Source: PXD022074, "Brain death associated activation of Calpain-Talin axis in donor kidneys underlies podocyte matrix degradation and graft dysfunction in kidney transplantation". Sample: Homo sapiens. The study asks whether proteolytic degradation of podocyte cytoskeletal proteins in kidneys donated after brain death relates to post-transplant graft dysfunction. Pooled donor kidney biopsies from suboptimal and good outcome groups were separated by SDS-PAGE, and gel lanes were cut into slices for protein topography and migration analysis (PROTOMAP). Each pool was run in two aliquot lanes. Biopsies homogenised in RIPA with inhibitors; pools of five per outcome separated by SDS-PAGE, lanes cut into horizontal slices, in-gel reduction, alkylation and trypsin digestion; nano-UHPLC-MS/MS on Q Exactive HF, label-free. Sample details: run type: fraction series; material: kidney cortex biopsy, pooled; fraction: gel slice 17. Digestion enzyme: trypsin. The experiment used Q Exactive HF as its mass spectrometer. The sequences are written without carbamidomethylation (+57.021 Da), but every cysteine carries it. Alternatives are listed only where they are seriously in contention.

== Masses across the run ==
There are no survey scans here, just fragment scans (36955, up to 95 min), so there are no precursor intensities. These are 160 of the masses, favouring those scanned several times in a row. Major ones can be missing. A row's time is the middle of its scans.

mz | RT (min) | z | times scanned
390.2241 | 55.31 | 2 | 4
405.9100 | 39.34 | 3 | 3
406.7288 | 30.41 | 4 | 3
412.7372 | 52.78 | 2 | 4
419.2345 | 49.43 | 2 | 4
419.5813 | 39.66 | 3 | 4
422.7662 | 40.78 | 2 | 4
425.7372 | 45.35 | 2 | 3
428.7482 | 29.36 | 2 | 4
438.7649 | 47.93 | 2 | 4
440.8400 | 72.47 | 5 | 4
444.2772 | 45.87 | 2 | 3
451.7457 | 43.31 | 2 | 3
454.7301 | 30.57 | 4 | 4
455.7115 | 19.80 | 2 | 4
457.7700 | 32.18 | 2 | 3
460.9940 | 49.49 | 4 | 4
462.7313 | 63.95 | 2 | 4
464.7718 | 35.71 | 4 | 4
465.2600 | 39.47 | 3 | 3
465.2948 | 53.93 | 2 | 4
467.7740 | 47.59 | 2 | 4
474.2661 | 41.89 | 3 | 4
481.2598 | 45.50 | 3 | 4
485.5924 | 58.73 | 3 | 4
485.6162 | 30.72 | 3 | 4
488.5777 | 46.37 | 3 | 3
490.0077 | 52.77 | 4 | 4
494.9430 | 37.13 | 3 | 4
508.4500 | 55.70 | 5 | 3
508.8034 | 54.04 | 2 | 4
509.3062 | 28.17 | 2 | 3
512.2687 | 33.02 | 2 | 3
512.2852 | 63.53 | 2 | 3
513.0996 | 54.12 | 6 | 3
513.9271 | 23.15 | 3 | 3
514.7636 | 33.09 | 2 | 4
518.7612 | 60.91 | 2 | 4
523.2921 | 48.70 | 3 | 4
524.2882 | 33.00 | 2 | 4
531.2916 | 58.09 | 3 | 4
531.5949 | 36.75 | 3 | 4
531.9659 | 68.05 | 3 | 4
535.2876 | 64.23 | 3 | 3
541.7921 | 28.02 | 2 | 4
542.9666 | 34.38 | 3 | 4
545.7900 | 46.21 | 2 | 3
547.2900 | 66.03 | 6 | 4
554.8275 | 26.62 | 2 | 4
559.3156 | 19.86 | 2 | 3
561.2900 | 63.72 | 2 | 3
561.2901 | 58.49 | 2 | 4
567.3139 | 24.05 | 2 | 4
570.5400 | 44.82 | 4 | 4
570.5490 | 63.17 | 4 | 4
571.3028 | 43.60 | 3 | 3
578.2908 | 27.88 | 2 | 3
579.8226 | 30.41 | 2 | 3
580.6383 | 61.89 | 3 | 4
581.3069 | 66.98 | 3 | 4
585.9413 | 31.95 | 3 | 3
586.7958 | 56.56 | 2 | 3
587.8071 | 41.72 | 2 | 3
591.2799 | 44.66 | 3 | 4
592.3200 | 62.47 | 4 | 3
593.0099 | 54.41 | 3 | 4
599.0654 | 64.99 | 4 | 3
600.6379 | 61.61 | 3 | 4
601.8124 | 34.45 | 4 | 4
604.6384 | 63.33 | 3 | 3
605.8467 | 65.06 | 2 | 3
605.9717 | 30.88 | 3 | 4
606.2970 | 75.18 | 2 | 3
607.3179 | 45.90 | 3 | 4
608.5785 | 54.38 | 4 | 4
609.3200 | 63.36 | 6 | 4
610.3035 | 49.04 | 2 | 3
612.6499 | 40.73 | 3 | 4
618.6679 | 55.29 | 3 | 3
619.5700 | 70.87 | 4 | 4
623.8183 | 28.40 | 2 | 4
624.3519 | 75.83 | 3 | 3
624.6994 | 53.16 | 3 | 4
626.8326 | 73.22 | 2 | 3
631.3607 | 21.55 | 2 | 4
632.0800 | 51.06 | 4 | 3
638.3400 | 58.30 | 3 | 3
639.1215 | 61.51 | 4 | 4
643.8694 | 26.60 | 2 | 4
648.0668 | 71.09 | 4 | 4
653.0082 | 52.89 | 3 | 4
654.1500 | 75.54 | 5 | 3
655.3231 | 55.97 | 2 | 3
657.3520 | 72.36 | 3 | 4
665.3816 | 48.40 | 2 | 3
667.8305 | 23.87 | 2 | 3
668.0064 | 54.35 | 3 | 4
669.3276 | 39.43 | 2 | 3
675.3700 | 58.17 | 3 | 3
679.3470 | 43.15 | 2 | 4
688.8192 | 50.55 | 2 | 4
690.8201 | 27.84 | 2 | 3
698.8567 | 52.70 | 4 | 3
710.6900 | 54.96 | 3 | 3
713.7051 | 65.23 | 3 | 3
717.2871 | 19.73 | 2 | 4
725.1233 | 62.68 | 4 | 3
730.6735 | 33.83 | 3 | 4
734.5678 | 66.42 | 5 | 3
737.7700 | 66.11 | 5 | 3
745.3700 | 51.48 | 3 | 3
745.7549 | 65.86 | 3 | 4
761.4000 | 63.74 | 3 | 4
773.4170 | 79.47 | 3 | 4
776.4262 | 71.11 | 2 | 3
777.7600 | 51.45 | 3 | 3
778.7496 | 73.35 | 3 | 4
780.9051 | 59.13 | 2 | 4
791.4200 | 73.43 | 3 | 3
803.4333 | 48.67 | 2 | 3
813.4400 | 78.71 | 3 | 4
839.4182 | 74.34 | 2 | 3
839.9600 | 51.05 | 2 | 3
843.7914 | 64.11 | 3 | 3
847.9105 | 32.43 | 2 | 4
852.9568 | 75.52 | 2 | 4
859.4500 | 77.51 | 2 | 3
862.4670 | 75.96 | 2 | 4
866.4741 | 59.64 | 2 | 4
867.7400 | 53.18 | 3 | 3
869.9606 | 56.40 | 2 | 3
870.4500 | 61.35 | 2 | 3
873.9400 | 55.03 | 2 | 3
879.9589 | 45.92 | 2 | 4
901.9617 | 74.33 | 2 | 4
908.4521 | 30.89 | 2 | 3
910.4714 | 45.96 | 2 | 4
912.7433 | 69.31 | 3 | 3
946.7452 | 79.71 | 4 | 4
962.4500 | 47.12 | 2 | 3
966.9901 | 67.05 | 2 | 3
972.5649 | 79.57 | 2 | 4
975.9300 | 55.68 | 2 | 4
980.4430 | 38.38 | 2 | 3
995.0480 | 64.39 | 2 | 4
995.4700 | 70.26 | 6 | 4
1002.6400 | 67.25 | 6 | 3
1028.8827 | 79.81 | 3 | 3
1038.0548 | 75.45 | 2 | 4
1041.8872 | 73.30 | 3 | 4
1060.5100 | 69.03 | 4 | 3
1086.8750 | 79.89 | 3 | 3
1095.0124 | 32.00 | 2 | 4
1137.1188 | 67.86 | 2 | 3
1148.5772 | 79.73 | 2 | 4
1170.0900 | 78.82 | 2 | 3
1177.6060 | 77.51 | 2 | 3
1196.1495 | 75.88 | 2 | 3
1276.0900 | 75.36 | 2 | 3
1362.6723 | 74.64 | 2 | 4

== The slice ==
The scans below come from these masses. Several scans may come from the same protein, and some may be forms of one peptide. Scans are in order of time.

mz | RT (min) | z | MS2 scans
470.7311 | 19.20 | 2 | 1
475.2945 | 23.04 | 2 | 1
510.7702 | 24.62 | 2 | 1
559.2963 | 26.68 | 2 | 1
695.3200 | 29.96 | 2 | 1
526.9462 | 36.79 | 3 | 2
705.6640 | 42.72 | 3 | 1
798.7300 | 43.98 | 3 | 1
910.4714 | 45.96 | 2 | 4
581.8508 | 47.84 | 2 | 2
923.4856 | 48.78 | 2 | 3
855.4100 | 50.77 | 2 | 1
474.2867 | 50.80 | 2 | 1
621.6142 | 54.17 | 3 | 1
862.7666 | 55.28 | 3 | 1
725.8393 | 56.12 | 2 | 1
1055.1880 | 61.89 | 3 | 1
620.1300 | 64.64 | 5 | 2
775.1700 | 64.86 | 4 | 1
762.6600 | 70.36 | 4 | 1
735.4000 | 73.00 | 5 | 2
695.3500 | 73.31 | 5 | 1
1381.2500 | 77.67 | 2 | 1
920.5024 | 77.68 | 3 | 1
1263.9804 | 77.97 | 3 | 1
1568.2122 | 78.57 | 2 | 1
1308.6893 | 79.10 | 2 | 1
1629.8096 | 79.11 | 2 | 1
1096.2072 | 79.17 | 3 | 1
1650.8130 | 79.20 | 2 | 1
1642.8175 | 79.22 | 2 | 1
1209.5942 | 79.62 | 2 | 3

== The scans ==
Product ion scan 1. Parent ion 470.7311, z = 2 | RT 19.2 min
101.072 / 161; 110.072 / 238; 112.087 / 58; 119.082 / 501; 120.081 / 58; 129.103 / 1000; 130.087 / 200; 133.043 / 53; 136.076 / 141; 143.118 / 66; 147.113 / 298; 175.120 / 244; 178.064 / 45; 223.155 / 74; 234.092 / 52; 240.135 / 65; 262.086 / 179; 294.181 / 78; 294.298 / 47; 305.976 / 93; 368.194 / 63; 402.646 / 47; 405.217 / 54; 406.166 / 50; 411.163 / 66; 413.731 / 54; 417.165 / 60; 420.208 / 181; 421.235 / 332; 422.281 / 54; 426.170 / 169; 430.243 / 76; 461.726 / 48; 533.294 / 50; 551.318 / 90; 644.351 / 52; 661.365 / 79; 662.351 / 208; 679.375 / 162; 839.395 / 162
Rank 1: TCQEKFK - near certain, 99%
Labelled peaks:
- imm(Q), 101.072
- imm(F), 120.081
- y1-H2O, 129.103
- y1-NH3, 130.087
- imm(C(cam)), 133.043
- y1, 147.113
- a2, 234.092
- b2, 262.086
- y2, 294.181
- int EKF, 405.217
- y6²⁺, 420.208
- y3, 422.281
- parent-H2O²⁺, 461.726
- y4, 551.318
- y5-H2O, 661.365
- y5-NH3, 662.351
- y5, 679.375
- y6, 839.395

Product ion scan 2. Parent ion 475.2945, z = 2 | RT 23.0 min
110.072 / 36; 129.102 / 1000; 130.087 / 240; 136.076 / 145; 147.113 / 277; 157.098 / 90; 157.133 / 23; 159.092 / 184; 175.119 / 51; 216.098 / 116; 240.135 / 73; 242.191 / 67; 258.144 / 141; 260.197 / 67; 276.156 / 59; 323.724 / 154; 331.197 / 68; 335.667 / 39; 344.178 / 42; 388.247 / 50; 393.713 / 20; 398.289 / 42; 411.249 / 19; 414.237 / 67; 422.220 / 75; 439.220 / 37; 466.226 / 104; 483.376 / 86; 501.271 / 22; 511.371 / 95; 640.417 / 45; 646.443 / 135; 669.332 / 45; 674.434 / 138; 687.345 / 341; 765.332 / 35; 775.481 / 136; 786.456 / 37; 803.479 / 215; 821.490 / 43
Rank 1: KILREYK - likely, 80%; or RKLIYEK - long shot, 10%; or KLERYLK - long shot, 5%
The fragments do not clearly separate these candidates.
Labelled peaks under the best match:
- y1-H2O, 129.102
- y1-NH3, 130.087
- imm(Y), 136.076
- y1, 147.113
- y6²⁺, 411.249
- y3, 439.220
- a4, 483.376
- b4, 511.371
- b5, 640.417
- a6, 775.481
- b6-NH3, 786.456
- b6, 803.479
- y6, 821.490

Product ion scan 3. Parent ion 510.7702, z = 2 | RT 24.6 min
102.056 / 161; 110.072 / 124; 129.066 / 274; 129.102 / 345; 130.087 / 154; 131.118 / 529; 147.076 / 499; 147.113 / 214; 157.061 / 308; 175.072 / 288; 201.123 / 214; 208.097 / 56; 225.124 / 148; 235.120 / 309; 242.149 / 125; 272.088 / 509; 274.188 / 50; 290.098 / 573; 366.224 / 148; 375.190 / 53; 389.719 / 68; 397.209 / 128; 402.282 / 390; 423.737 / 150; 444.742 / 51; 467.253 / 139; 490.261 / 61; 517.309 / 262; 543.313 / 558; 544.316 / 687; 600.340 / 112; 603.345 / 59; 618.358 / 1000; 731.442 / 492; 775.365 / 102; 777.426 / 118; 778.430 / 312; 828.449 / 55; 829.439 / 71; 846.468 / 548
Rank 1: SSDLTDRVK - near certain, 99%
Labelled peaks:
- y1-H2O, 129.102
- y1-NH3, 130.087
- a2, 147.076
- y1, 147.113
- b2-H2O, 157.061
- b2, 175.072
- b3-H2O, 272.088
- b3, 290.098
- y6²⁺, 366.224
- y3, 402.282
- y7²⁺, 423.737
- y8²⁺, 467.253
- y4, 517.309
- y5, 618.358
- y6, 731.442
- b7, 775.365
- y7-H2O, 828.449
- y7-NH3, 829.439
- y7, 846.468

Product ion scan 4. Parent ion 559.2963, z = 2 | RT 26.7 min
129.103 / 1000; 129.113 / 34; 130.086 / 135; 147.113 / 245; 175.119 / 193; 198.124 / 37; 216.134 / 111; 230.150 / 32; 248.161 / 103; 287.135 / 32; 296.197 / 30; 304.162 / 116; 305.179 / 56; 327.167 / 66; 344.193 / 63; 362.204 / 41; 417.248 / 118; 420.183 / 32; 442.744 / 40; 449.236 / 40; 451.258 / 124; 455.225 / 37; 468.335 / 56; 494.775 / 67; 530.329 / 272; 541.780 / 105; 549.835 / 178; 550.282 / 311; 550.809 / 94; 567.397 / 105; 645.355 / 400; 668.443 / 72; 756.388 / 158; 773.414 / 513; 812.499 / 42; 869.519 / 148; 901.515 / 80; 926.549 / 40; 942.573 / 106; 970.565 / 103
Rank 1: ESKQDLLER - near certain, 99%
Labelled peaks:
- imm(R), 129.113
- y1, 175.119
- int SK-H2O, 198.124
- int SK, 216.134
- y2-NH3, 287.135
- y2, 304.162
- b3-H2O, 327.167
- int SKQ, 344.193
- y3, 417.248
- y7-NH3²⁺, 442.744
- y7²⁺, 451.258
- b4-H2O, 455.225
- y8²⁺, 494.775
- y4, 530.329
- y5, 645.355
- y6-NH3, 756.388
- y6, 773.414
- y7, 901.515

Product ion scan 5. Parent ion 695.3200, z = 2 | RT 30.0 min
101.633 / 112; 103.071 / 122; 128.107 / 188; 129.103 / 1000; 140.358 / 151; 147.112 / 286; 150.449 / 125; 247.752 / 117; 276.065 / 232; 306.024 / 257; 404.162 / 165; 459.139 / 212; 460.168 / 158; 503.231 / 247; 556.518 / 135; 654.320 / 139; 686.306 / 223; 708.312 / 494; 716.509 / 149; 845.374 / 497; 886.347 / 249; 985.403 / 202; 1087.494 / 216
Rank 1: no reliable match

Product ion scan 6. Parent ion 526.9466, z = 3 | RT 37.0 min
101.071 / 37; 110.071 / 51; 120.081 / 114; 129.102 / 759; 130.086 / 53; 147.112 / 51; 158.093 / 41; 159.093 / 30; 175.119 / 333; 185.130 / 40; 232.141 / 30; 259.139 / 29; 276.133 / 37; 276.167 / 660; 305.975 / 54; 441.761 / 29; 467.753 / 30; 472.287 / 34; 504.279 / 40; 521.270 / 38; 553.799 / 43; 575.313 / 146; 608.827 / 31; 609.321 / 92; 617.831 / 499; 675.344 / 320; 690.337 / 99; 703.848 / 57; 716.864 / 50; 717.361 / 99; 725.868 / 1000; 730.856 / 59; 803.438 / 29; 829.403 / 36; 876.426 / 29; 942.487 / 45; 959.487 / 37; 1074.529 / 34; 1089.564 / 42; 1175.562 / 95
Rank 1: KTDQFLRDAVETR - near certain, 99%
Labelled peaks:
- imm(Q), 101.071
- imm(F), 120.081
- y1-NH3, 158.093
- y1, 175.119
- y2-NH3, 259.139
- int QF, 276.133
- y2, 276.167
- y4, 504.279
- parent-NH3³⁺, 521.270
- y9²⁺, 553.799
- y5, 575.313
- y10-H2O²⁺, 608.827
- y10-NH3²⁺, 609.321
- y10²⁺, 617.831
- y11²⁺, 675.344
- y6, 690.337
- y12-H2O²⁺, 716.864
- y12-NH3²⁺, 717.361
- y12²⁺, 725.868
- y9-NH3, 1089.564

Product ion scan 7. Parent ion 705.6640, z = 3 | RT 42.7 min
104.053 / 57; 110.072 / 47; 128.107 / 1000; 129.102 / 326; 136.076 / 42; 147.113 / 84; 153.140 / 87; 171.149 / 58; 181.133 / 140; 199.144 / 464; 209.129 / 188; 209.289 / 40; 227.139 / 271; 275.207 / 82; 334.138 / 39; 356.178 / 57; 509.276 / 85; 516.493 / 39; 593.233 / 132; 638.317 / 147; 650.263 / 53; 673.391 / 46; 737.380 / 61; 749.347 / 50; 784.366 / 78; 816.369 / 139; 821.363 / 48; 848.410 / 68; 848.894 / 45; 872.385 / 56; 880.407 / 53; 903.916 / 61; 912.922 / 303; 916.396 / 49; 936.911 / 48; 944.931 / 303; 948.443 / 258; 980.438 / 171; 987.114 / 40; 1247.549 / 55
Rank 1: [Acetyl]-LAEQAERYDEMVESM[Oxidation]KK - very likely, 85%
Labelled peaks:
- imm(M), 104.053
- a1, 128.107
- y1-H2O, 129.102
- imm(Y), 136.076
- y1, 147.113
- a2, 199.144
- b2-H2O, 209.129
- b2, 227.139
- y2, 275.207
- b3, 356.178
- y4, 509.276
- y5, 638.317
- y6-CH4SO, 673.391
- y6, 737.380
- y13²⁺, 816.369
- y14²⁺, 880.407
- y15-CH4SO²⁺, 912.922
- y15²⁺, 944.931
- y16-CH4SO²⁺, 948.443
- y16²⁺, 980.438
- b10, 1247.549

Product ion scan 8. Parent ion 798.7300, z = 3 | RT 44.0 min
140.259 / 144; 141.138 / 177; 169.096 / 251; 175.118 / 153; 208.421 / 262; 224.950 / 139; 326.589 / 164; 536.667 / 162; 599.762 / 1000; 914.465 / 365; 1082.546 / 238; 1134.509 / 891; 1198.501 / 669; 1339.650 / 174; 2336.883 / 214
Rank 1: KTAAGVMPSAPAIPGTNM[Oxidation]YNTER via the M+1 peak - toss-up, 55%
Labelled peaks:
- int AP, 169.096
- y1, 175.118
- y10²⁺, 599.762
- b10, 914.465
- b12, 1082.546
- y10-CH4SO, 1134.509
- y10, 1198.501

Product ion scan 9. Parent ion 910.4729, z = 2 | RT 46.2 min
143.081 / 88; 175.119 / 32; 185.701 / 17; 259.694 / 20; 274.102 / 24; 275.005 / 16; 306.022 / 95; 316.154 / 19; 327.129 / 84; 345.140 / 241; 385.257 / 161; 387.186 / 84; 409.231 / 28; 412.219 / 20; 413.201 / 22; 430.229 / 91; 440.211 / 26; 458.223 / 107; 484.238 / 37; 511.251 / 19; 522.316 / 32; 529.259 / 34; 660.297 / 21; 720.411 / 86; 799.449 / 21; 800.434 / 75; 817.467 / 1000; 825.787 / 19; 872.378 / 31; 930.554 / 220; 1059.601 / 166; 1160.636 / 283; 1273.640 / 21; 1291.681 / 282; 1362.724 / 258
Rank 1: AASDIAMTELPPTHPIR - near certain, 99%
Labelled peaks:
- b2, 143.081
- y1, 175.119
- int ASD, 274.102
- b4-H2O, 327.129
- b4, 345.140
- y3, 385.257
- int ASDI, 387.186
- a5, 430.229
- b5-H2O, 440.211
- b5, 458.223
- b6-H2O, 511.251
- y4, 522.316
- b6, 529.259
- b7, 660.297
- y6, 720.411
- y7-H2O, 799.449
- y7-NH3, 800.434
- y7, 817.467
- b9-H2O, 872.378
- y8, 930.554
- y9, 1059.601
- y10, 1160.636
- y11, 1291.681
- y12, 1362.724

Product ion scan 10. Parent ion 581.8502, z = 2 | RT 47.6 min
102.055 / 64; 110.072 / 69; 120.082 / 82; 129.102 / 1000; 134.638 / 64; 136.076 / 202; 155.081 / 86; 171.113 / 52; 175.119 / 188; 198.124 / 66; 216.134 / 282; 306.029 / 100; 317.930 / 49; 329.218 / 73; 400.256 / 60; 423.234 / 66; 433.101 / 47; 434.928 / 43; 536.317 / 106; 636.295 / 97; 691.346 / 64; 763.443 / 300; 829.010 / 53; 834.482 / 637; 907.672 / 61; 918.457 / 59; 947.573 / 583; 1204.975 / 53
Rank 1: SKLANILFTR - near certain, 99%
Labelled peaks:
- imm(F), 120.082
- y1, 175.119
- b2-H2O, 198.124
- b2, 216.134
- b3, 329.218
- b4, 400.256
- y3, 423.234
- y4, 536.317
- y6, 763.443
- y7, 834.482
- y8, 947.573

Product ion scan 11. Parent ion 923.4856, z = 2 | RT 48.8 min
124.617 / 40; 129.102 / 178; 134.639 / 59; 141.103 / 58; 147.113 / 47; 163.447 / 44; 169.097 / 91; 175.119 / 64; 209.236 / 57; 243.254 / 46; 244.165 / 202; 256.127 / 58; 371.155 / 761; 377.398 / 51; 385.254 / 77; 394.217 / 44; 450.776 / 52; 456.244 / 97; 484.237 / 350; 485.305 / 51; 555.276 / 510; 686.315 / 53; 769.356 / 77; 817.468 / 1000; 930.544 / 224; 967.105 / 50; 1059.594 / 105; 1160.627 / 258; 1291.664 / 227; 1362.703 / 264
Compared with scan 9, the neutral mass is about 26.03 Da heavier. The peaks in common include scan 9's y1, y3, y7, y8, y9, y10, y11 and y12. Shifted by that mass: that scan's b4 to 371.155, b5 to 484.237, b6 to 555.276, b7 to 686.315.
Rank 1: [Delta:H(2)C(2)]-AASDIAMTELPPTHPIR - very likely, 90%
Labelled peaks:
- a2, 141.103
- b2, 169.097
- y1, 175.119
- b3, 256.127
- b4, 371.155
- y3, 385.254
- a5, 456.244
- b5, 484.237
- b6, 555.276
- b7, 686.315
- b8-H2O, 769.356
- y7, 817.468
- y8, 930.544
- y9, 1059.594
- y10, 1160.627
- y11, 1291.664
- y12, 1362.703

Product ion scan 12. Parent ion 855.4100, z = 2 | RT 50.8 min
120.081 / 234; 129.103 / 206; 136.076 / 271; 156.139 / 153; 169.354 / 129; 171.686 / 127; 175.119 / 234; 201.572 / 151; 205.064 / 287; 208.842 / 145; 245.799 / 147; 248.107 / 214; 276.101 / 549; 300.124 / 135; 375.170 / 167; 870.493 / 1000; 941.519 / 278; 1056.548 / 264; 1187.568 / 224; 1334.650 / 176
Rank 1: no confident match

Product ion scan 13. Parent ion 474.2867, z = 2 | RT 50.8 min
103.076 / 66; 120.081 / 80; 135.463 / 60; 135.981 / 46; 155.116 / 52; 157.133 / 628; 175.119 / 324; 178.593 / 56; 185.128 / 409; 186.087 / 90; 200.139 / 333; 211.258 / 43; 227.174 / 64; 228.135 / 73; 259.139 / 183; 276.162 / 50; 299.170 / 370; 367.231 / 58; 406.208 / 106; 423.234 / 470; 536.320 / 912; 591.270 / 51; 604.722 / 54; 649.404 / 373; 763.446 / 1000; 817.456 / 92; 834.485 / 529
Against scan 10, the neutral mass is about 215.13 Da lighter. Shared peaks include that scan's y1, y3, y4, y6 and y7. Moved by the same mass: that scan's b4 to 185.128 (b2 here).
Rank 1: LANILFTR - near certain, 99%
Labelled peaks:
- imm(F), 120.081
- a2, 157.133
- y1, 175.119
- b2, 185.128
- int AN, 186.087
- int NI-CO, 200.139
- int IL, 227.174
- int NI, 228.135
- y2-NH3, 259.139
- y2, 276.162
- b3, 299.170
- y3-NH3, 406.208
- y3, 423.234
- y4, 536.320
- y5, 649.404
- y6, 763.446
- y7-NH3, 817.456
- y7, 834.485

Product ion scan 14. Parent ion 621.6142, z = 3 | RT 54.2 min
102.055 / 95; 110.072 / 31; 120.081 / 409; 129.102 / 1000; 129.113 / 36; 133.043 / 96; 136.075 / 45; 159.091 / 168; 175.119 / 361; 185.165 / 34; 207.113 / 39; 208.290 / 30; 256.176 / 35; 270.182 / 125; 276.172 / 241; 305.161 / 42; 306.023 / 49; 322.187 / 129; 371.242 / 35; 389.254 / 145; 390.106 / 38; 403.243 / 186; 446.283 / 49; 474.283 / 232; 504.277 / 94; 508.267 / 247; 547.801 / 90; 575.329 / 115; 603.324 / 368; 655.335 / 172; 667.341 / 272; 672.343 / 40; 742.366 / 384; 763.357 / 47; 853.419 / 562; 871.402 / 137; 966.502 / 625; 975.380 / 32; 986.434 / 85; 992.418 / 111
Rank 1: RVFAECNDESFWFR - near certain, 99%
Labelled peaks:
- imm(E), 102.055
- b2-NH3²⁺, 120.081
- a1, 129.113
- imm(C(cam)), 133.043
- imm(W), 159.091
- y1, 175.119
- b2, 256.176
- y2-NH3, 305.161
- y2, 322.187
- int CND, 390.106
- b3, 403.243
- a4, 446.283
- b4, 474.283
- y3, 508.267
- b5, 603.324
- y4, 655.335
- y5, 742.366
- b6, 763.357
- y6, 871.402
- y7, 986.434
- b8, 992.418
Another precursor seems to contribute: FKLWYTLDR (2+), giving b2 276.172, b3 389.254, y4 504.277, b4 575.329, y5 667.341, y6 853.419, y7 966.502

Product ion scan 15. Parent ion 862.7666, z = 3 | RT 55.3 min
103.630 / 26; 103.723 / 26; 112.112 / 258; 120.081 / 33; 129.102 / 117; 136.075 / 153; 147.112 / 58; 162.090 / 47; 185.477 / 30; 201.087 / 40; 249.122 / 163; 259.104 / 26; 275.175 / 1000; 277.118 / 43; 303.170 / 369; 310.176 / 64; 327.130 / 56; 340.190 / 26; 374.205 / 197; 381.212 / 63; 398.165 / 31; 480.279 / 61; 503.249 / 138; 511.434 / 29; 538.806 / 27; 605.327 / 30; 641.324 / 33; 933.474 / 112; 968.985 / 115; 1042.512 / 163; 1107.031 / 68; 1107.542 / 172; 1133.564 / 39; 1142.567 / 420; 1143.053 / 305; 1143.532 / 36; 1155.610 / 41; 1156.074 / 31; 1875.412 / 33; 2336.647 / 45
Rank 1: [Delta:H(2)C(2)]-YLAEFATGNDRKEAAENSLVAYK - long shot, 35%
Labelled peaks:
- imm(F), 120.081
- y1-H2O, 129.102
- imm(Y), 136.075
- y1, 147.112
- a1, 162.090
- int AE, 201.087
- int EF-CO, 249.122
- a2, 275.175
- int EF, 277.118
- b2, 303.170
- y2, 310.176
- b3, 374.205
- y3, 381.212
- y4, 480.279
- b4, 503.249
- y17²⁺, 933.474
- y18²⁺, 968.985
- y19²⁺, 1042.512
- y20²⁺, 1107.031
- y20²⁺ M+1, 1107.542
- y21-H2O²⁺, 1133.564
- y21²⁺, 1142.567

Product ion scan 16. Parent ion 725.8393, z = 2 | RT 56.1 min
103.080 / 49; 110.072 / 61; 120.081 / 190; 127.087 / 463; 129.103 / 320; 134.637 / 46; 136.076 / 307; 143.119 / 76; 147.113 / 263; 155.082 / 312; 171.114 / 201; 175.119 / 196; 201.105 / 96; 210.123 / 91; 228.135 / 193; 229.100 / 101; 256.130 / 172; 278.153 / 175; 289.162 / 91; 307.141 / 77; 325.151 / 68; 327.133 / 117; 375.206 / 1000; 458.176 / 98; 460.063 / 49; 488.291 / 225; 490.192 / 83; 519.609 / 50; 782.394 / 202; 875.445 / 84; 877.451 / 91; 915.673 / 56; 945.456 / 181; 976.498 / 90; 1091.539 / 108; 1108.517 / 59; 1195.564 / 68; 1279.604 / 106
Rank 1: GPTSYYYMLPMK - near certain, 99%
Labelled peaks:
- a2, 127.087
- y1-H2O, 129.103
- imm(Y), 136.076
- y1, 147.113
- b2, 155.082
- int PM-CO, 201.105
- a3, 228.135
- int PM, 229.100
- b3, 256.130
- y2, 278.153
- b4-H2O, 325.151
- int YY, 327.133
- y3, 375.206
- int YYM, 458.176
- y4, 488.291
- y6, 782.394
- y7, 945.456
- y8, 1108.517
- y9, 1195.564

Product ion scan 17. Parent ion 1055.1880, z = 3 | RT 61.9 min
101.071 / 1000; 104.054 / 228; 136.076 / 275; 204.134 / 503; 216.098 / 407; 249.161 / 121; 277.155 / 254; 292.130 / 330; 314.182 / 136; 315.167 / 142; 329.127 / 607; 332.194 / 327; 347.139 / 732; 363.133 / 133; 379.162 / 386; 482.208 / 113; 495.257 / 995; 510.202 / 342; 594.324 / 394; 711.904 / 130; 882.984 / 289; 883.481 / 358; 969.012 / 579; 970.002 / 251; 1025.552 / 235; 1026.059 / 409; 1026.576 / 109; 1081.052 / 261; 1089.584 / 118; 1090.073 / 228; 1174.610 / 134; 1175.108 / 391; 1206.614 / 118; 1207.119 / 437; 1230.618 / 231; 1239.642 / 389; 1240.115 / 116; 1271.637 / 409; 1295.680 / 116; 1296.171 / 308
Rank 1: MSQYLESM[Oxidation]QIGDTIEFRGPSGLLVYQGK - very likely, 90%
Labelled peaks:
- imm(Q), 101.071
- imm(M), 104.054
- imm(Y), 136.076
- y2, 204.134
- int SQ, 216.098
- int YL-CO, 249.161
- int YL, 277.155
- int QY, 292.130
- y3-H2O, 314.182
- y3-NH3, 315.167
- b3-H2O, 329.127
- y3, 332.194
- b3, 347.139
- int SM[Oxidation]Q, 363.133
- int SQY, 379.162
- a4, 482.208
- y4, 495.257
- b4, 510.202
- y5, 594.324
- y16²⁺, 882.984
- y16²⁺ M+1, 883.481
- y18²⁺, 969.012
- y19²⁺, 1025.552
- y19²⁺ M+1, 1026.059
- y20²⁺, 1089.584
- y22-CH4SO²⁺, 1174.610
- y22²⁺, 1206.614

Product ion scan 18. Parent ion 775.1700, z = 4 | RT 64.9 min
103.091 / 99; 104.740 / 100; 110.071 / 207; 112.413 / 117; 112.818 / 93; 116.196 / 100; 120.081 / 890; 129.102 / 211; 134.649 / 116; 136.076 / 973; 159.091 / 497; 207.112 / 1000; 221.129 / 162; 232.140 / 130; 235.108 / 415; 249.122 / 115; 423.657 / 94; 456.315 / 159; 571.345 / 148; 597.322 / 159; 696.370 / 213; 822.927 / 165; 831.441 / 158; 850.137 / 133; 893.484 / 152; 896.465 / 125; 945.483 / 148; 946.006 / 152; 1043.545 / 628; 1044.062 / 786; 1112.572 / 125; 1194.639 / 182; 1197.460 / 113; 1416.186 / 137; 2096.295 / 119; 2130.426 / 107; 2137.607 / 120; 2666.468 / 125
Rank 1: AYSPELIVHPVLDSPNAVHEVEKWLPR via the M+2 peak - very likely, 90%
Labelled peaks:
- imm(H), 110.071
- imm(Y), 136.076
- imm(W), 159.091
- a2, 207.112
- b2, 235.108
- y9²⁺, 597.322
- y14-NH3²⁺, 822.927
- y14²⁺, 831.441
- y22³⁺, 850.137
- y16²⁺, 945.483
- y18²⁺, 1043.545

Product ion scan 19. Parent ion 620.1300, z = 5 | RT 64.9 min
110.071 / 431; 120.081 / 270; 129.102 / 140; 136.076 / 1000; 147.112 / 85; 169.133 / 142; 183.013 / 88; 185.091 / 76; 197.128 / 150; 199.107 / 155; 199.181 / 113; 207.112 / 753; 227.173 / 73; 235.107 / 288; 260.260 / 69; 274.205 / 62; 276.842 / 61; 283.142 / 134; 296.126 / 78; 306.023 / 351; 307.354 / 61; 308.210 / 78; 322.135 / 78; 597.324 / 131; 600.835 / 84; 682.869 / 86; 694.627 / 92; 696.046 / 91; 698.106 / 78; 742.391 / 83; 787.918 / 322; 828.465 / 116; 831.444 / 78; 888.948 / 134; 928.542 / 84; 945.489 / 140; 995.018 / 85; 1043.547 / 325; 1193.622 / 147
Rank 1: AYSPELIVHPVLDSPNAVHEVEKWLPR via the M+1 peak - very likely, 90%
Labelled peaks:
- imm(H), 110.071
- imm(Y), 136.076
- int PV-CO, 169.133
- int SP, 185.091
- int PV, 197.128
- a2, 207.112
- int LI, 227.173
- b2, 235.107
- b3, 322.135
- y9²⁺, 597.324
- y18³⁺, 696.046
- y13²⁺, 787.918
- y6, 828.465
- y14²⁺, 831.444
- y15²⁺, 888.948
- y16²⁺, 945.489
- y17²⁺, 995.018
- y18²⁺, 1043.547
- y9, 1193.622

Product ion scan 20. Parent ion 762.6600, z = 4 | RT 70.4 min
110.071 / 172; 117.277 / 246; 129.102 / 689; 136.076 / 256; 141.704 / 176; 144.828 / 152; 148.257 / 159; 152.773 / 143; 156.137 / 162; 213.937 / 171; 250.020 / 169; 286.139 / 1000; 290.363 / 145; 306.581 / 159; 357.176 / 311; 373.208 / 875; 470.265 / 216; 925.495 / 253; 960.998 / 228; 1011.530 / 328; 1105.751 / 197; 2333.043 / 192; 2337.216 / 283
Rank 1: DGLALGPGPFVTALEYATDTKATVVGKPEK via the M+2 peak - toss-up, 60%
Labelled peaks:
- y1-H2O, 129.102
- imm(Y), 136.076
- b3, 286.139
- b4, 357.176
- y3, 373.208
- b5, 470.265
- b10, 925.495
- y19²⁺, 1011.530

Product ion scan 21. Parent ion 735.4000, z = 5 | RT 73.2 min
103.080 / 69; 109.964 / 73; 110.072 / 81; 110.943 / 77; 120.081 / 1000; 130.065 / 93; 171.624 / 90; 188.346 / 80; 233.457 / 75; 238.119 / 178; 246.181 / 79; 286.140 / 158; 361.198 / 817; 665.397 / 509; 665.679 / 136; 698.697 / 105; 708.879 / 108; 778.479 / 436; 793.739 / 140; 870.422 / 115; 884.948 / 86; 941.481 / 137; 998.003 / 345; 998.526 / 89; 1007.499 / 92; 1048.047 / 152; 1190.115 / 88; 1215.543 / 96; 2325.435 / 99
Rank 1: LPAGAVVGIPASFLGDLVINTNHPVVIHGHTVDWR via the M+1 peak - toss-up, 50%; or LPAGAVVGIPASFLGDLVINTN[Deamidated]HPVVIHGHTVDWR - long shot, 20%
The 1 Da shift has two readings: isotope or deamidation.
Labelled peaks under the best match:
- imm(H), 110.072
- imm(F), 120.081
- int LGD, 286.140
- y2, 361.198
- b8, 665.397
- y17³⁺, 665.679
- y18³⁺, 698.697
- b9, 778.479
- y21³⁺, 793.739
- y7, 870.422
- y16²⁺, 941.481
- y17²⁺, 998.003
- y8, 1007.499
- y21²⁺, 1190.115

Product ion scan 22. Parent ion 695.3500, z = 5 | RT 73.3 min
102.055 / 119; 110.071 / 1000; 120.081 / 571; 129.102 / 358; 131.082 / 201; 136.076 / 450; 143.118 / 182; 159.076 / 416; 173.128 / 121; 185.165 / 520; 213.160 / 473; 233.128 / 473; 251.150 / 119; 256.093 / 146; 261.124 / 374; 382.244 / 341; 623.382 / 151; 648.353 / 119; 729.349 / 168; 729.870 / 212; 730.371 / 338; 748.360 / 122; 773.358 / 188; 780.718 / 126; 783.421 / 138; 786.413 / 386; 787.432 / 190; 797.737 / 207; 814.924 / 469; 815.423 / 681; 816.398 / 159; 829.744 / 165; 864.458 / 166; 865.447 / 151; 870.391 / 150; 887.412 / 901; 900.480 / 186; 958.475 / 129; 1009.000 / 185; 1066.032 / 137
Rank 1: ASDEEKINPPPYLTCESFPHAVDHILQHLL via the M+2 peak - very likely, 90%
Labelled peaks:
- imm(E), 102.055
- imm(H), 110.071
- imm(F), 120.081
- a2, 131.082
- imm(Y), 136.076
- b2, 159.076
- int PY-CO, 233.128
- int HI, 251.150
- b3-H2O, 256.093
- int PY, 261.124
- y3, 382.244
- y5, 623.382
- y11²⁺, 648.353
- b7, 773.358
- y21³⁺, 829.744
- b8-NH3, 870.391
- b8, 887.412
- y16²⁺, 958.475
- y17²⁺, 1009.000

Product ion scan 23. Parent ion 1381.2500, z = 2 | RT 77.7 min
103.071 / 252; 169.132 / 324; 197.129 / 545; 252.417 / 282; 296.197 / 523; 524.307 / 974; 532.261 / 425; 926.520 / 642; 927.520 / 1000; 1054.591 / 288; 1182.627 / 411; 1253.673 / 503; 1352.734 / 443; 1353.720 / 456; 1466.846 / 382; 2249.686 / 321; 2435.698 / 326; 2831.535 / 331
Rank 1: DIPVVIDADGLWLVAQQPALIHGYR via the M+2 peak - very likely, 90%
Labelled peaks:
- int PV-CO, 169.132
- int PV, 197.129
- int PVV, 296.197
- b5, 524.307
- y4, 532.261
- y8, 926.520
- y8 M+1, 927.520
- y10, 1182.627
- y11, 1253.673
- y12, 1352.734

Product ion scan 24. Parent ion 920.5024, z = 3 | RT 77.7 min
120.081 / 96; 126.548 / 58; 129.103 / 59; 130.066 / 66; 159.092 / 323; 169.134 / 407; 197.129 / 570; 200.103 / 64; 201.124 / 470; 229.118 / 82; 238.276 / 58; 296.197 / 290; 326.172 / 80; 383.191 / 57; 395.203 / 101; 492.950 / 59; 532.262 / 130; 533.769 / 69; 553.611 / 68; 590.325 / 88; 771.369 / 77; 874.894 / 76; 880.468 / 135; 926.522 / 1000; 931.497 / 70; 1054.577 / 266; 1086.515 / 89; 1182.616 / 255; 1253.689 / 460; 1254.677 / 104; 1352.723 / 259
Rank 1: DIPVVIDADGLWLVAQQPALIHGYR - very likely, 90%
Labelled peaks:
- imm(W), 159.092
- int PV-CO, 169.134
- int PV, 197.129
- int AQ, 200.103
- a2, 201.124
- b2, 229.118
- int PVV, 296.197
- b3, 326.172
- y3, 395.203
- y4, 532.262
- y8, 926.522
- y9, 1054.577

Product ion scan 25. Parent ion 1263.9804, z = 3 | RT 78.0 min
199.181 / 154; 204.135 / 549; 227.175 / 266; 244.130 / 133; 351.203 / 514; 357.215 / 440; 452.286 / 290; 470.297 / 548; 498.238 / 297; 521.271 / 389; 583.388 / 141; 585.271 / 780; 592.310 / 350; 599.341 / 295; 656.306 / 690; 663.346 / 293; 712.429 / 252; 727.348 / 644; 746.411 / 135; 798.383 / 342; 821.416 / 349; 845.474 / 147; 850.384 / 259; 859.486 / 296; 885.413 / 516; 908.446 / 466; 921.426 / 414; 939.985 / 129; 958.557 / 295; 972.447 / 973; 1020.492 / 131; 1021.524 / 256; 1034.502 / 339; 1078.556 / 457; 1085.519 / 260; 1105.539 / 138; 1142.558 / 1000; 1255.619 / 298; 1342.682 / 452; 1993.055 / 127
Rank 1: ILTAALEFVPAHGWTAEAIAEGAQSLGLSSAAASM[Oxidation]FGK - near certain, 99%
Labelled peaks:
- a2, 199.181
- y2, 204.135
- b2, 227.175
- int TAA, 244.130
- y3, 351.203
- int LTAA, 357.215
- b5-H2O, 452.286
- b5, 470.297
- y4, 498.238
- y5-CH4SO, 521.271
- b6, 583.388
- y5, 585.271
- y6-CH4SO, 592.310
- y6, 656.306
- y7-CH4SO, 663.346
- b7, 712.429
- y7, 727.348
- y8, 798.383
- y9-CH4SO, 821.416
- b8, 859.486
- y9, 885.413
- y10-CH4SO, 908.446
- b18²⁺, 939.985
- b9, 958.557
- y10, 972.447
- y12-CH4SO, 1078.556
- y11, 1085.519
- y12, 1142.558
- y13, 1255.619
- y14, 1342.682

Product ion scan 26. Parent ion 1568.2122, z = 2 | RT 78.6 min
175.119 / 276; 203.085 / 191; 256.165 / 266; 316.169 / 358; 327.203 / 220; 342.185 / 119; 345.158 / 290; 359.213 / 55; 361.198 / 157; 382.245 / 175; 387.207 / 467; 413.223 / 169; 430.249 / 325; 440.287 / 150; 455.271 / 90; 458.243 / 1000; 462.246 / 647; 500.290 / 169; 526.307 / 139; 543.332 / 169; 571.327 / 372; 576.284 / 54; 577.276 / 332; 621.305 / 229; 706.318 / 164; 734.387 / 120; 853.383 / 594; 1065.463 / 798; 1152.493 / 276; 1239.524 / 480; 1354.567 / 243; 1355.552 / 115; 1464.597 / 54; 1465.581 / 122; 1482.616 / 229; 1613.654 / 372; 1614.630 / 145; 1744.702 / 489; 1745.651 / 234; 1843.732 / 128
Rank 1: AMLAAIYNTTELVMMQDSSPDFEDTWR - near certain, 99%
Labelled peaks:
- y1, 175.119
- b2, 203.085
- int LAA, 256.165
- b3, 316.169
- a4, 359.213
- y2, 361.198
- b4, 387.207
- a5, 430.249
- b5, 458.243
- y3, 462.246
- a6, 543.332
- b6, 571.327
- y4, 577.276
- y5, 706.318
- b7, 734.387
- y6, 853.383
- y8, 1065.463
- y9, 1152.493
- y10, 1239.524
- y11, 1354.567
- y12-H2O, 1464.597
- y12-NH3, 1465.581
- y12, 1482.616
- y13, 1613.654
- y14, 1744.702

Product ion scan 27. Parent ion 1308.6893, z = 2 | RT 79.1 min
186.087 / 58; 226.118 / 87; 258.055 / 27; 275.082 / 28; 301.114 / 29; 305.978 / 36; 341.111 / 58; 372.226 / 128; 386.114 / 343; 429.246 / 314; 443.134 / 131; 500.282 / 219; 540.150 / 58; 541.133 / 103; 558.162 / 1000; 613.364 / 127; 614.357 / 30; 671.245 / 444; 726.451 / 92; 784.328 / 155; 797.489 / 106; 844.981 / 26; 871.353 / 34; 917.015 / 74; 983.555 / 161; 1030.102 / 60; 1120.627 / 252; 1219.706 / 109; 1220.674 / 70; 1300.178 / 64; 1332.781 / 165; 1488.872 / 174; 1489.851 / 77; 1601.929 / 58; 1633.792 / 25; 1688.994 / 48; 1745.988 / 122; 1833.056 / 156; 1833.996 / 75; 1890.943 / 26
Rank 1: CGGQ[Ammonia-loss]GDLLSGSLGVLVHWALLAGPQK - likely, 75%
Labelled peaks:
- int PQ, 226.118
- b3, 275.082
- int GQ[Ammonia-loss]GD, 341.111
- y3, 372.226
- b4, 386.114
- y4, 429.246
- b5, 443.134
- y5, 500.282
- b6-H2O, 540.150
- b6-NH3, 541.133
- b6, 558.162
- y6, 613.364
- b7, 671.245
- y7, 726.451
- b8, 784.328
- y8, 797.489
- y16²⁺, 844.981
- b9, 871.353
- y18²⁺, 917.015
- y9, 983.555
- y20²⁺, 1030.102
- y10, 1120.627
- y11, 1219.706
- parent-NH3²⁺, 1300.178
- y12, 1332.781
- y14, 1488.872
- y15, 1601.929
- b17, 1633.792
- y16, 1688.994
- y17, 1745.988
- y18, 1833.056
- b19, 1890.943

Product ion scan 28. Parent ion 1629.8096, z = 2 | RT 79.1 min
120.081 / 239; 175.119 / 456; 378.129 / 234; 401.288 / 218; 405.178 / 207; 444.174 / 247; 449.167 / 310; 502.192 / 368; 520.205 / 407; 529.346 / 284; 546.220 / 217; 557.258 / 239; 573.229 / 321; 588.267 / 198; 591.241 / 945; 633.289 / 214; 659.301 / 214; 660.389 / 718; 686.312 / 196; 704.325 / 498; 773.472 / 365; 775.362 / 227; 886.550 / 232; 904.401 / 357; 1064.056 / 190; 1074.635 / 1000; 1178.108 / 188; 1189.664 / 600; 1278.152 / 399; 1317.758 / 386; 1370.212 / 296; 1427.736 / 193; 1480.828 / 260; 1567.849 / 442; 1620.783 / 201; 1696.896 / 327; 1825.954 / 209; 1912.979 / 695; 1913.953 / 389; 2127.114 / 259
Rank 1: AAFDDAIAELDTLSEESYKDSTLIMQLLR - near certain, 99%
Labelled peaks:
- imm(F), 120.081
- y1, 175.119
- int FDD, 378.129
- y3, 401.288
- b4, 405.178
- int AFDD, 449.167
- b5-H2O, 502.192
- b5, 520.205
- y4, 529.346
- b6-H2O, 573.229
- b6, 591.241
- y5, 660.389
- b7-H2O, 686.312
- b7, 704.325
- y6, 773.472
- b8, 775.362
- y7, 886.550
- b9, 904.401
- y18²⁺, 1064.056
- y9, 1074.635
- y20²⁺, 1178.108
- y10, 1189.664
- y22²⁺, 1278.152
- y11, 1317.758
- y24²⁺, 1370.212
- y25²⁺, 1427.736
- y12, 1480.828
- y13, 1567.849
- y14, 1696.896
- y15, 1825.954
- y16, 1912.979
- y18, 2127.114

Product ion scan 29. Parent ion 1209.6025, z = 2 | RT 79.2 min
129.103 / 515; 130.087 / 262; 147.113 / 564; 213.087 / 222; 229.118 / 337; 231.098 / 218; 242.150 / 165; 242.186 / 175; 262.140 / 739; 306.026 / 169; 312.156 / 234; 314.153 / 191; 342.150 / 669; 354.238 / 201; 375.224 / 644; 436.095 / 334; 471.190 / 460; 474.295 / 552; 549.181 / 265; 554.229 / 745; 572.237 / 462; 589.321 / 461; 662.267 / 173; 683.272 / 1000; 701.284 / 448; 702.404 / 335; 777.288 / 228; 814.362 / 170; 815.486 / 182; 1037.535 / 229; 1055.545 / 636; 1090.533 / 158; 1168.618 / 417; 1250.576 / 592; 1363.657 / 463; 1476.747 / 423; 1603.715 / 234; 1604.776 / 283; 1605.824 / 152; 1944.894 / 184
Rank 1: [Gln->pyro-Glu]-QMVETELKLICCDILDVLDK - near certain, 99%
Labelled peaks:
- y1-H2O, 129.103
- y1-NH3, 130.087
- y1, 147.113
- int ET-H2O, 213.087
- int VE, 229.118
- int ET, 231.098
- int LK, 242.186
- y2, 262.140
- a3, 314.153
- b3, 342.150
- y3, 375.224
- int CCD, 436.095
- b4, 471.190
- y4, 474.295
- int ICCD, 549.181
- b5-H2O, 554.229
- b5, 572.237
- y5, 589.321
- b6-H2O, 683.272
- b6, 701.284
- y6, 702.404
- b7, 814.362
- y7, 815.486
- b9-H2O, 1037.535
- b9, 1055.545
- y9, 1090.533
- b10, 1168.618
- y10, 1250.576
- y11, 1363.657
- y12, 1476.747
- b13, 1603.715
- b16, 1944.894

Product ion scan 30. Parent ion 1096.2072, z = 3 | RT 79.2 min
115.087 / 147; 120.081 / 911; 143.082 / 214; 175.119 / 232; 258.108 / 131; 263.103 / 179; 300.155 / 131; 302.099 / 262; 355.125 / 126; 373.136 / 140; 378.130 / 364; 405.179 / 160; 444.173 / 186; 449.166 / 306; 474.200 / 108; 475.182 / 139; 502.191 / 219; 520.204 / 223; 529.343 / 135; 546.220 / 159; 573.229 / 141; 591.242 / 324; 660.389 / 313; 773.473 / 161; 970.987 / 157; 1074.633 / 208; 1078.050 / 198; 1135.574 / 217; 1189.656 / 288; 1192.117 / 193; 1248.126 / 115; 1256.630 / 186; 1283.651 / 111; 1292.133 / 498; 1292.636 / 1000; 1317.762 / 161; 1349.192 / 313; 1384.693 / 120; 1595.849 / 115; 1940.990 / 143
Compared with scan 28, the neutral mass is about 28.00 Da heavier. Recurring here: scan 28's b6, y1, y4, y5, y6, y9, y10 and y11. Moved by the same mass, divided by the ion's charge: scan 28's y13 to 1595.849, y16 to 1940.990, y18²⁺ to 1078.050, y20²⁺ to 1192.117, y22²⁺ to 1292.133.
Rank 1: AAFDDAIAELDTLSEES[Formyl]YKDSTLIMQLLR - very likely, 85%
Labelled peaks:
- a2, 115.087
- imm(F), 120.081
- b2, 143.082
- y1, 175.119
- int FD, 263.103
- int DAI, 300.155
- int DDA, 302.099
- int FDD, 378.130
- b4, 405.179
- int AFDD, 449.166
- b5-H2O, 502.191
- b5, 520.204
- y4, 529.343
- b6-H2O, 573.229
- b6, 591.242
- y5, 660.389
- y6, 773.473
- y16²⁺, 970.987
- y9, 1074.633
- y18²⁺, 1078.050
- y19²⁺, 1135.574
- y10, 1189.656
- y20²⁺, 1192.117
- y21-NH3²⁺, 1248.126
- y21²⁺, 1256.630
- y22-NH3²⁺, 1283.651
- y22²⁺, 1292.133
- y22²⁺ M+1, 1292.636
- y11, 1317.762
- y13, 1595.849
- y16, 1940.990

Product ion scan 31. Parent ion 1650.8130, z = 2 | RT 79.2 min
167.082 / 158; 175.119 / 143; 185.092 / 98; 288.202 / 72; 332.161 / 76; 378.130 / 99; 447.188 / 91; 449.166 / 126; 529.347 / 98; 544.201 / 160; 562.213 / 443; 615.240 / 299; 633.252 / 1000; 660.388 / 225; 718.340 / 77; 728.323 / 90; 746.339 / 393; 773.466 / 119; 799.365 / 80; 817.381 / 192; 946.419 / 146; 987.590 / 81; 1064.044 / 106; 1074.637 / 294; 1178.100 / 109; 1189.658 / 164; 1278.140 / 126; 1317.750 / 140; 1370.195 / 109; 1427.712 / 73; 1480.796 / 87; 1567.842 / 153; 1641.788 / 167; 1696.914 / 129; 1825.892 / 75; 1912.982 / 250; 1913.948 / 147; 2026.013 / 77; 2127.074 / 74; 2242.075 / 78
Relative to scan 28, the neutral mass is about 42.01 Da heavier. Shared peaks include that scan's y14, y16, y18, y18²⁺, y20²⁺, y22²⁺, y24²⁺ and y25²⁺. Shifted by that mass: scan 28's b4 to 447.188, b5 to 562.213, b6 to 633.252, b7 to 746.339, b8 to 817.381.
Rank 1: [Acetyl]-AAFDDAIAELDTLSEESYKDSTLIMQLLR - very likely, 90%
Labelled peaks:
- b2-H2O, 167.082
- y1, 175.119
- b2, 185.092
- y2, 288.202
- b3, 332.161
- int FDD, 378.130
- b4, 447.188
- int AFDD, 449.166
- y4, 529.347
- b5-H2O, 544.201
- b5, 562.213
- b6-H2O, 615.240
- b6, 633.252
- y5, 660.388
- a7, 718.340
- b7-H2O, 728.323
- b7, 746.339
- y6, 773.466
- b8-H2O, 799.365
- b8, 817.381
- b9, 946.419
- y8, 987.590
- y18²⁺, 1064.044
- y9, 1074.637
- y20²⁺, 1178.100
- y10, 1189.658
- y22²⁺, 1278.140
- y11, 1317.750
- y24²⁺, 1370.195
- y25²⁺, 1427.712
- y12, 1480.796
- y13, 1567.842
- parent-H2O²⁺, 1641.788
- y14, 1696.914
- y16, 1912.982
- y17, 2026.013
- y18, 2127.074

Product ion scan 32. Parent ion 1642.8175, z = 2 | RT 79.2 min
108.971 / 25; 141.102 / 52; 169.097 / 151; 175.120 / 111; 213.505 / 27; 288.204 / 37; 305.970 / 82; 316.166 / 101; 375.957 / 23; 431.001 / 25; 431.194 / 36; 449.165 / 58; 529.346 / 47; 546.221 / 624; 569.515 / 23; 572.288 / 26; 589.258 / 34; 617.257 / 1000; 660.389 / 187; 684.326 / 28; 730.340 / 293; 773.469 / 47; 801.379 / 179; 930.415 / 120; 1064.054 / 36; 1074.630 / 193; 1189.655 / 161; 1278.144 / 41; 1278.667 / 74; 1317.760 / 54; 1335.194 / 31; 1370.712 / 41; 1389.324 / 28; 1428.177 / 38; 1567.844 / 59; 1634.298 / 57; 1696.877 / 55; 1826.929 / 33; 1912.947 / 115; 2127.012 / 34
Relative to scan 28, this peptide measures about 26.02 Da heavier. Shared peaks include that scan's y9, y10, y11, y13, y14, y16, y18²⁺ and y22²⁺. Moved by the same mass: scan 28's b4 to 431.194, b5 to 546.221, b6 to 617.257, b7 to 730.340, b8 to 801.379.
Rank 1: [Delta:H(2)C(2)]-AAFDDAIAELDTLSEESYKDSTLIMQLLR - very likely, 90%
Labelled peaks:
- a2, 141.102
- b2, 169.097
- y1, 175.120
- y2, 288.204
- b3, 316.166
- b4, 431.194
- int AFDD, 449.165
- y4, 529.346
- b5, 546.221
- a6, 589.258
- b6, 617.257
- y5, 660.389
- b7, 730.340
- y6, 773.469
- b8, 801.379
- b9, 930.415
- y18²⁺, 1064.054
- y9, 1074.630
- y10, 1189.655
- y22²⁺, 1278.144
- y11, 1317.760
- y13, 1567.844
- parent-NH3²⁺, 1634.298
- y14, 1696.877
- y16, 1912.947

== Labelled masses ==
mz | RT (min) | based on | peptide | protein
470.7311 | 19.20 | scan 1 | TCQEKFK | OCIAD1
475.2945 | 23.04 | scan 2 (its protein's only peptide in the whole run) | KILREYK (uncertain) | ZNF248, if the peptide is right (rests on one peptide)
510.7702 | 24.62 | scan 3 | SSDLTDRVK | AQP1
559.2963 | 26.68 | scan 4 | ESKQDLLER | HDHD2
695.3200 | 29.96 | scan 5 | not assigned | -
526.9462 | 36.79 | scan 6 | KTDQFLRDAVETR | COQ9
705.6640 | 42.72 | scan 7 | [Acetyl]-LAEQAERYDEMVESM[Oxidation]KK | YWHAE
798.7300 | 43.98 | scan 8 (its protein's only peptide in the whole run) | KTAAGVMPSAPAIPGTNM[Oxidation]YNTER via the M+1 peak (uncertain) | CDHR2, if the peptide is right (rests on one peptide)
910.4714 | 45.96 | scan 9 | AASDIAMTELPPTHPIR | YWHAE
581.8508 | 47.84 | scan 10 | SKLANILFTR | RDH14
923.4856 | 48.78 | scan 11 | [Delta:H(2)C(2)]-AASDIAMTELPPTHPIR | YWHAE
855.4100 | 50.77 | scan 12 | not assigned | -
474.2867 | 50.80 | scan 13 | LANILFTR | RDH14
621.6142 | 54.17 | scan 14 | RVFAECNDESFWFR | OCIAD1
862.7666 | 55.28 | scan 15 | [Delta:H(2)C(2)]-YLAEFATGNDRKEAAENSLVAYK (only a guess) | YWHAE, if the peptide is right
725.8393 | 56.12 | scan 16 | GPTSYYYMLPMK | MRPL4
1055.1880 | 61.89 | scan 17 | MSQYLESM[Oxidation]QIGDTIEFRGPSGLLVYQGK | CYB5R3
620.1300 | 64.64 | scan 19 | AYSPELIVHPVLDSPNAVHEVEKWLPR via the M+1 peak | NAXD
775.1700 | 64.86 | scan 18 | AYSPELIVHPVLDSPNAVHEVEKWLPR via the M+2 peak | NAXD
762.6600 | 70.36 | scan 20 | DGLALGPGPFVTALEYATDTKATVVGKPEK via the M+2 peak (uncertain) | HDHD2, if the peptide is right
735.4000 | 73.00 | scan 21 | LPAGAVVGIPASFLGDLVINTNHPVVIHGHTVDWR via the M+1 peak (only a guess) | TMEM177, if the peptide is right
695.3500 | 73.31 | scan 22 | ASDEEKINPPPYLTCESFPHAVDHILQHLL via the M+2 peak | HDHD2
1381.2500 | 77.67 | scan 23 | DIPVVIDADGLWLVAQQPALIHGYR via the M+2 peak | NAXD
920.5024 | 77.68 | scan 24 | DIPVVIDADGLWLVAQQPALIHGYR | NAXD
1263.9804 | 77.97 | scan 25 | ILTAALEFVPAHGWTAEAIAEGAQSLGLSSAAASM[Oxidation]FGK | COQ9
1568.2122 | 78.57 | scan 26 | AMLAAIYNTTELVMMQDSSPDFEDTWR | COQ9
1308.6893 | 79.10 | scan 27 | CGGQ[Ammonia-loss]GDLLSGSLGVLVHWALLAGPQK (uncertain) | NAXD, if the peptide is right
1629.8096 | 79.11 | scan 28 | AAFDDAIAELDTLSEESYKDSTLIMQLLR | YWHAE
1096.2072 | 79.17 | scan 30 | AAFDDAIAELDTLSEES[Formyl]YKDSTLIMQLLR | YWHAE
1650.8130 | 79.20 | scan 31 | [Acetyl]-AAFDDAIAELDTLSEESYKDSTLIMQLLR | YWHAE
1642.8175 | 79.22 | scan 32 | [Delta:H(2)C(2)]-AAFDDAIAELDTLSEESYKDSTLIMQLLR | YWHAE
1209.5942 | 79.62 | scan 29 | [Gln->pyro-Glu]-QMVETELKLICCDILDVLDK | YWHAE

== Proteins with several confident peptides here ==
- Scans 1 and 14: 2 peptides of OCIA domain-containing protein 1 (OCIAD1, Q9NX40). These scans cover residues 33-46 and 97-103 of its 245 residues.
- Scans 4 and 22: 2 peptides of Haloacid dehalogenase-like hydrolase domain-containing protein 2 (HDHD2, Q9H0R4). These scans cover residues 51-59 and 230-259 of its 259 residues. Scan 20 may belong here too.
- Scans 6, 25 and 26: 3 peptides of Ubiquinone biosynthesis protein COQ9, mitochondrial (COQ9, O75208). These scans cover residues 103-140, 177-189 and 245-271 of its 318 residues.
- Scans 7, 9, 11, 28, 29, 30, 31 and 32: 4 peptides of 14-3-3 protein epsilon (YWHAE, P62258). These scans cover residues 13-29, 87-106, 154-170 and 197-225 of its 255 residues. Scan 15 may belong here too.
- Scans 10 and 13: 2 peptides of Retinol dehydrogenase 14 (RDH14, Q9HBH5). These scans cover residues 220-229 of its 336 residues.
- Scans 18, 19, 23 and 24: 2 peptides of ATP-dependent (S)-NAD(P)H-hydrate dehydratase (NAXD, Q8IW45). These scans cover residues 118-144 and 175-199 of its 347 residues. Scan 27 may belong here too.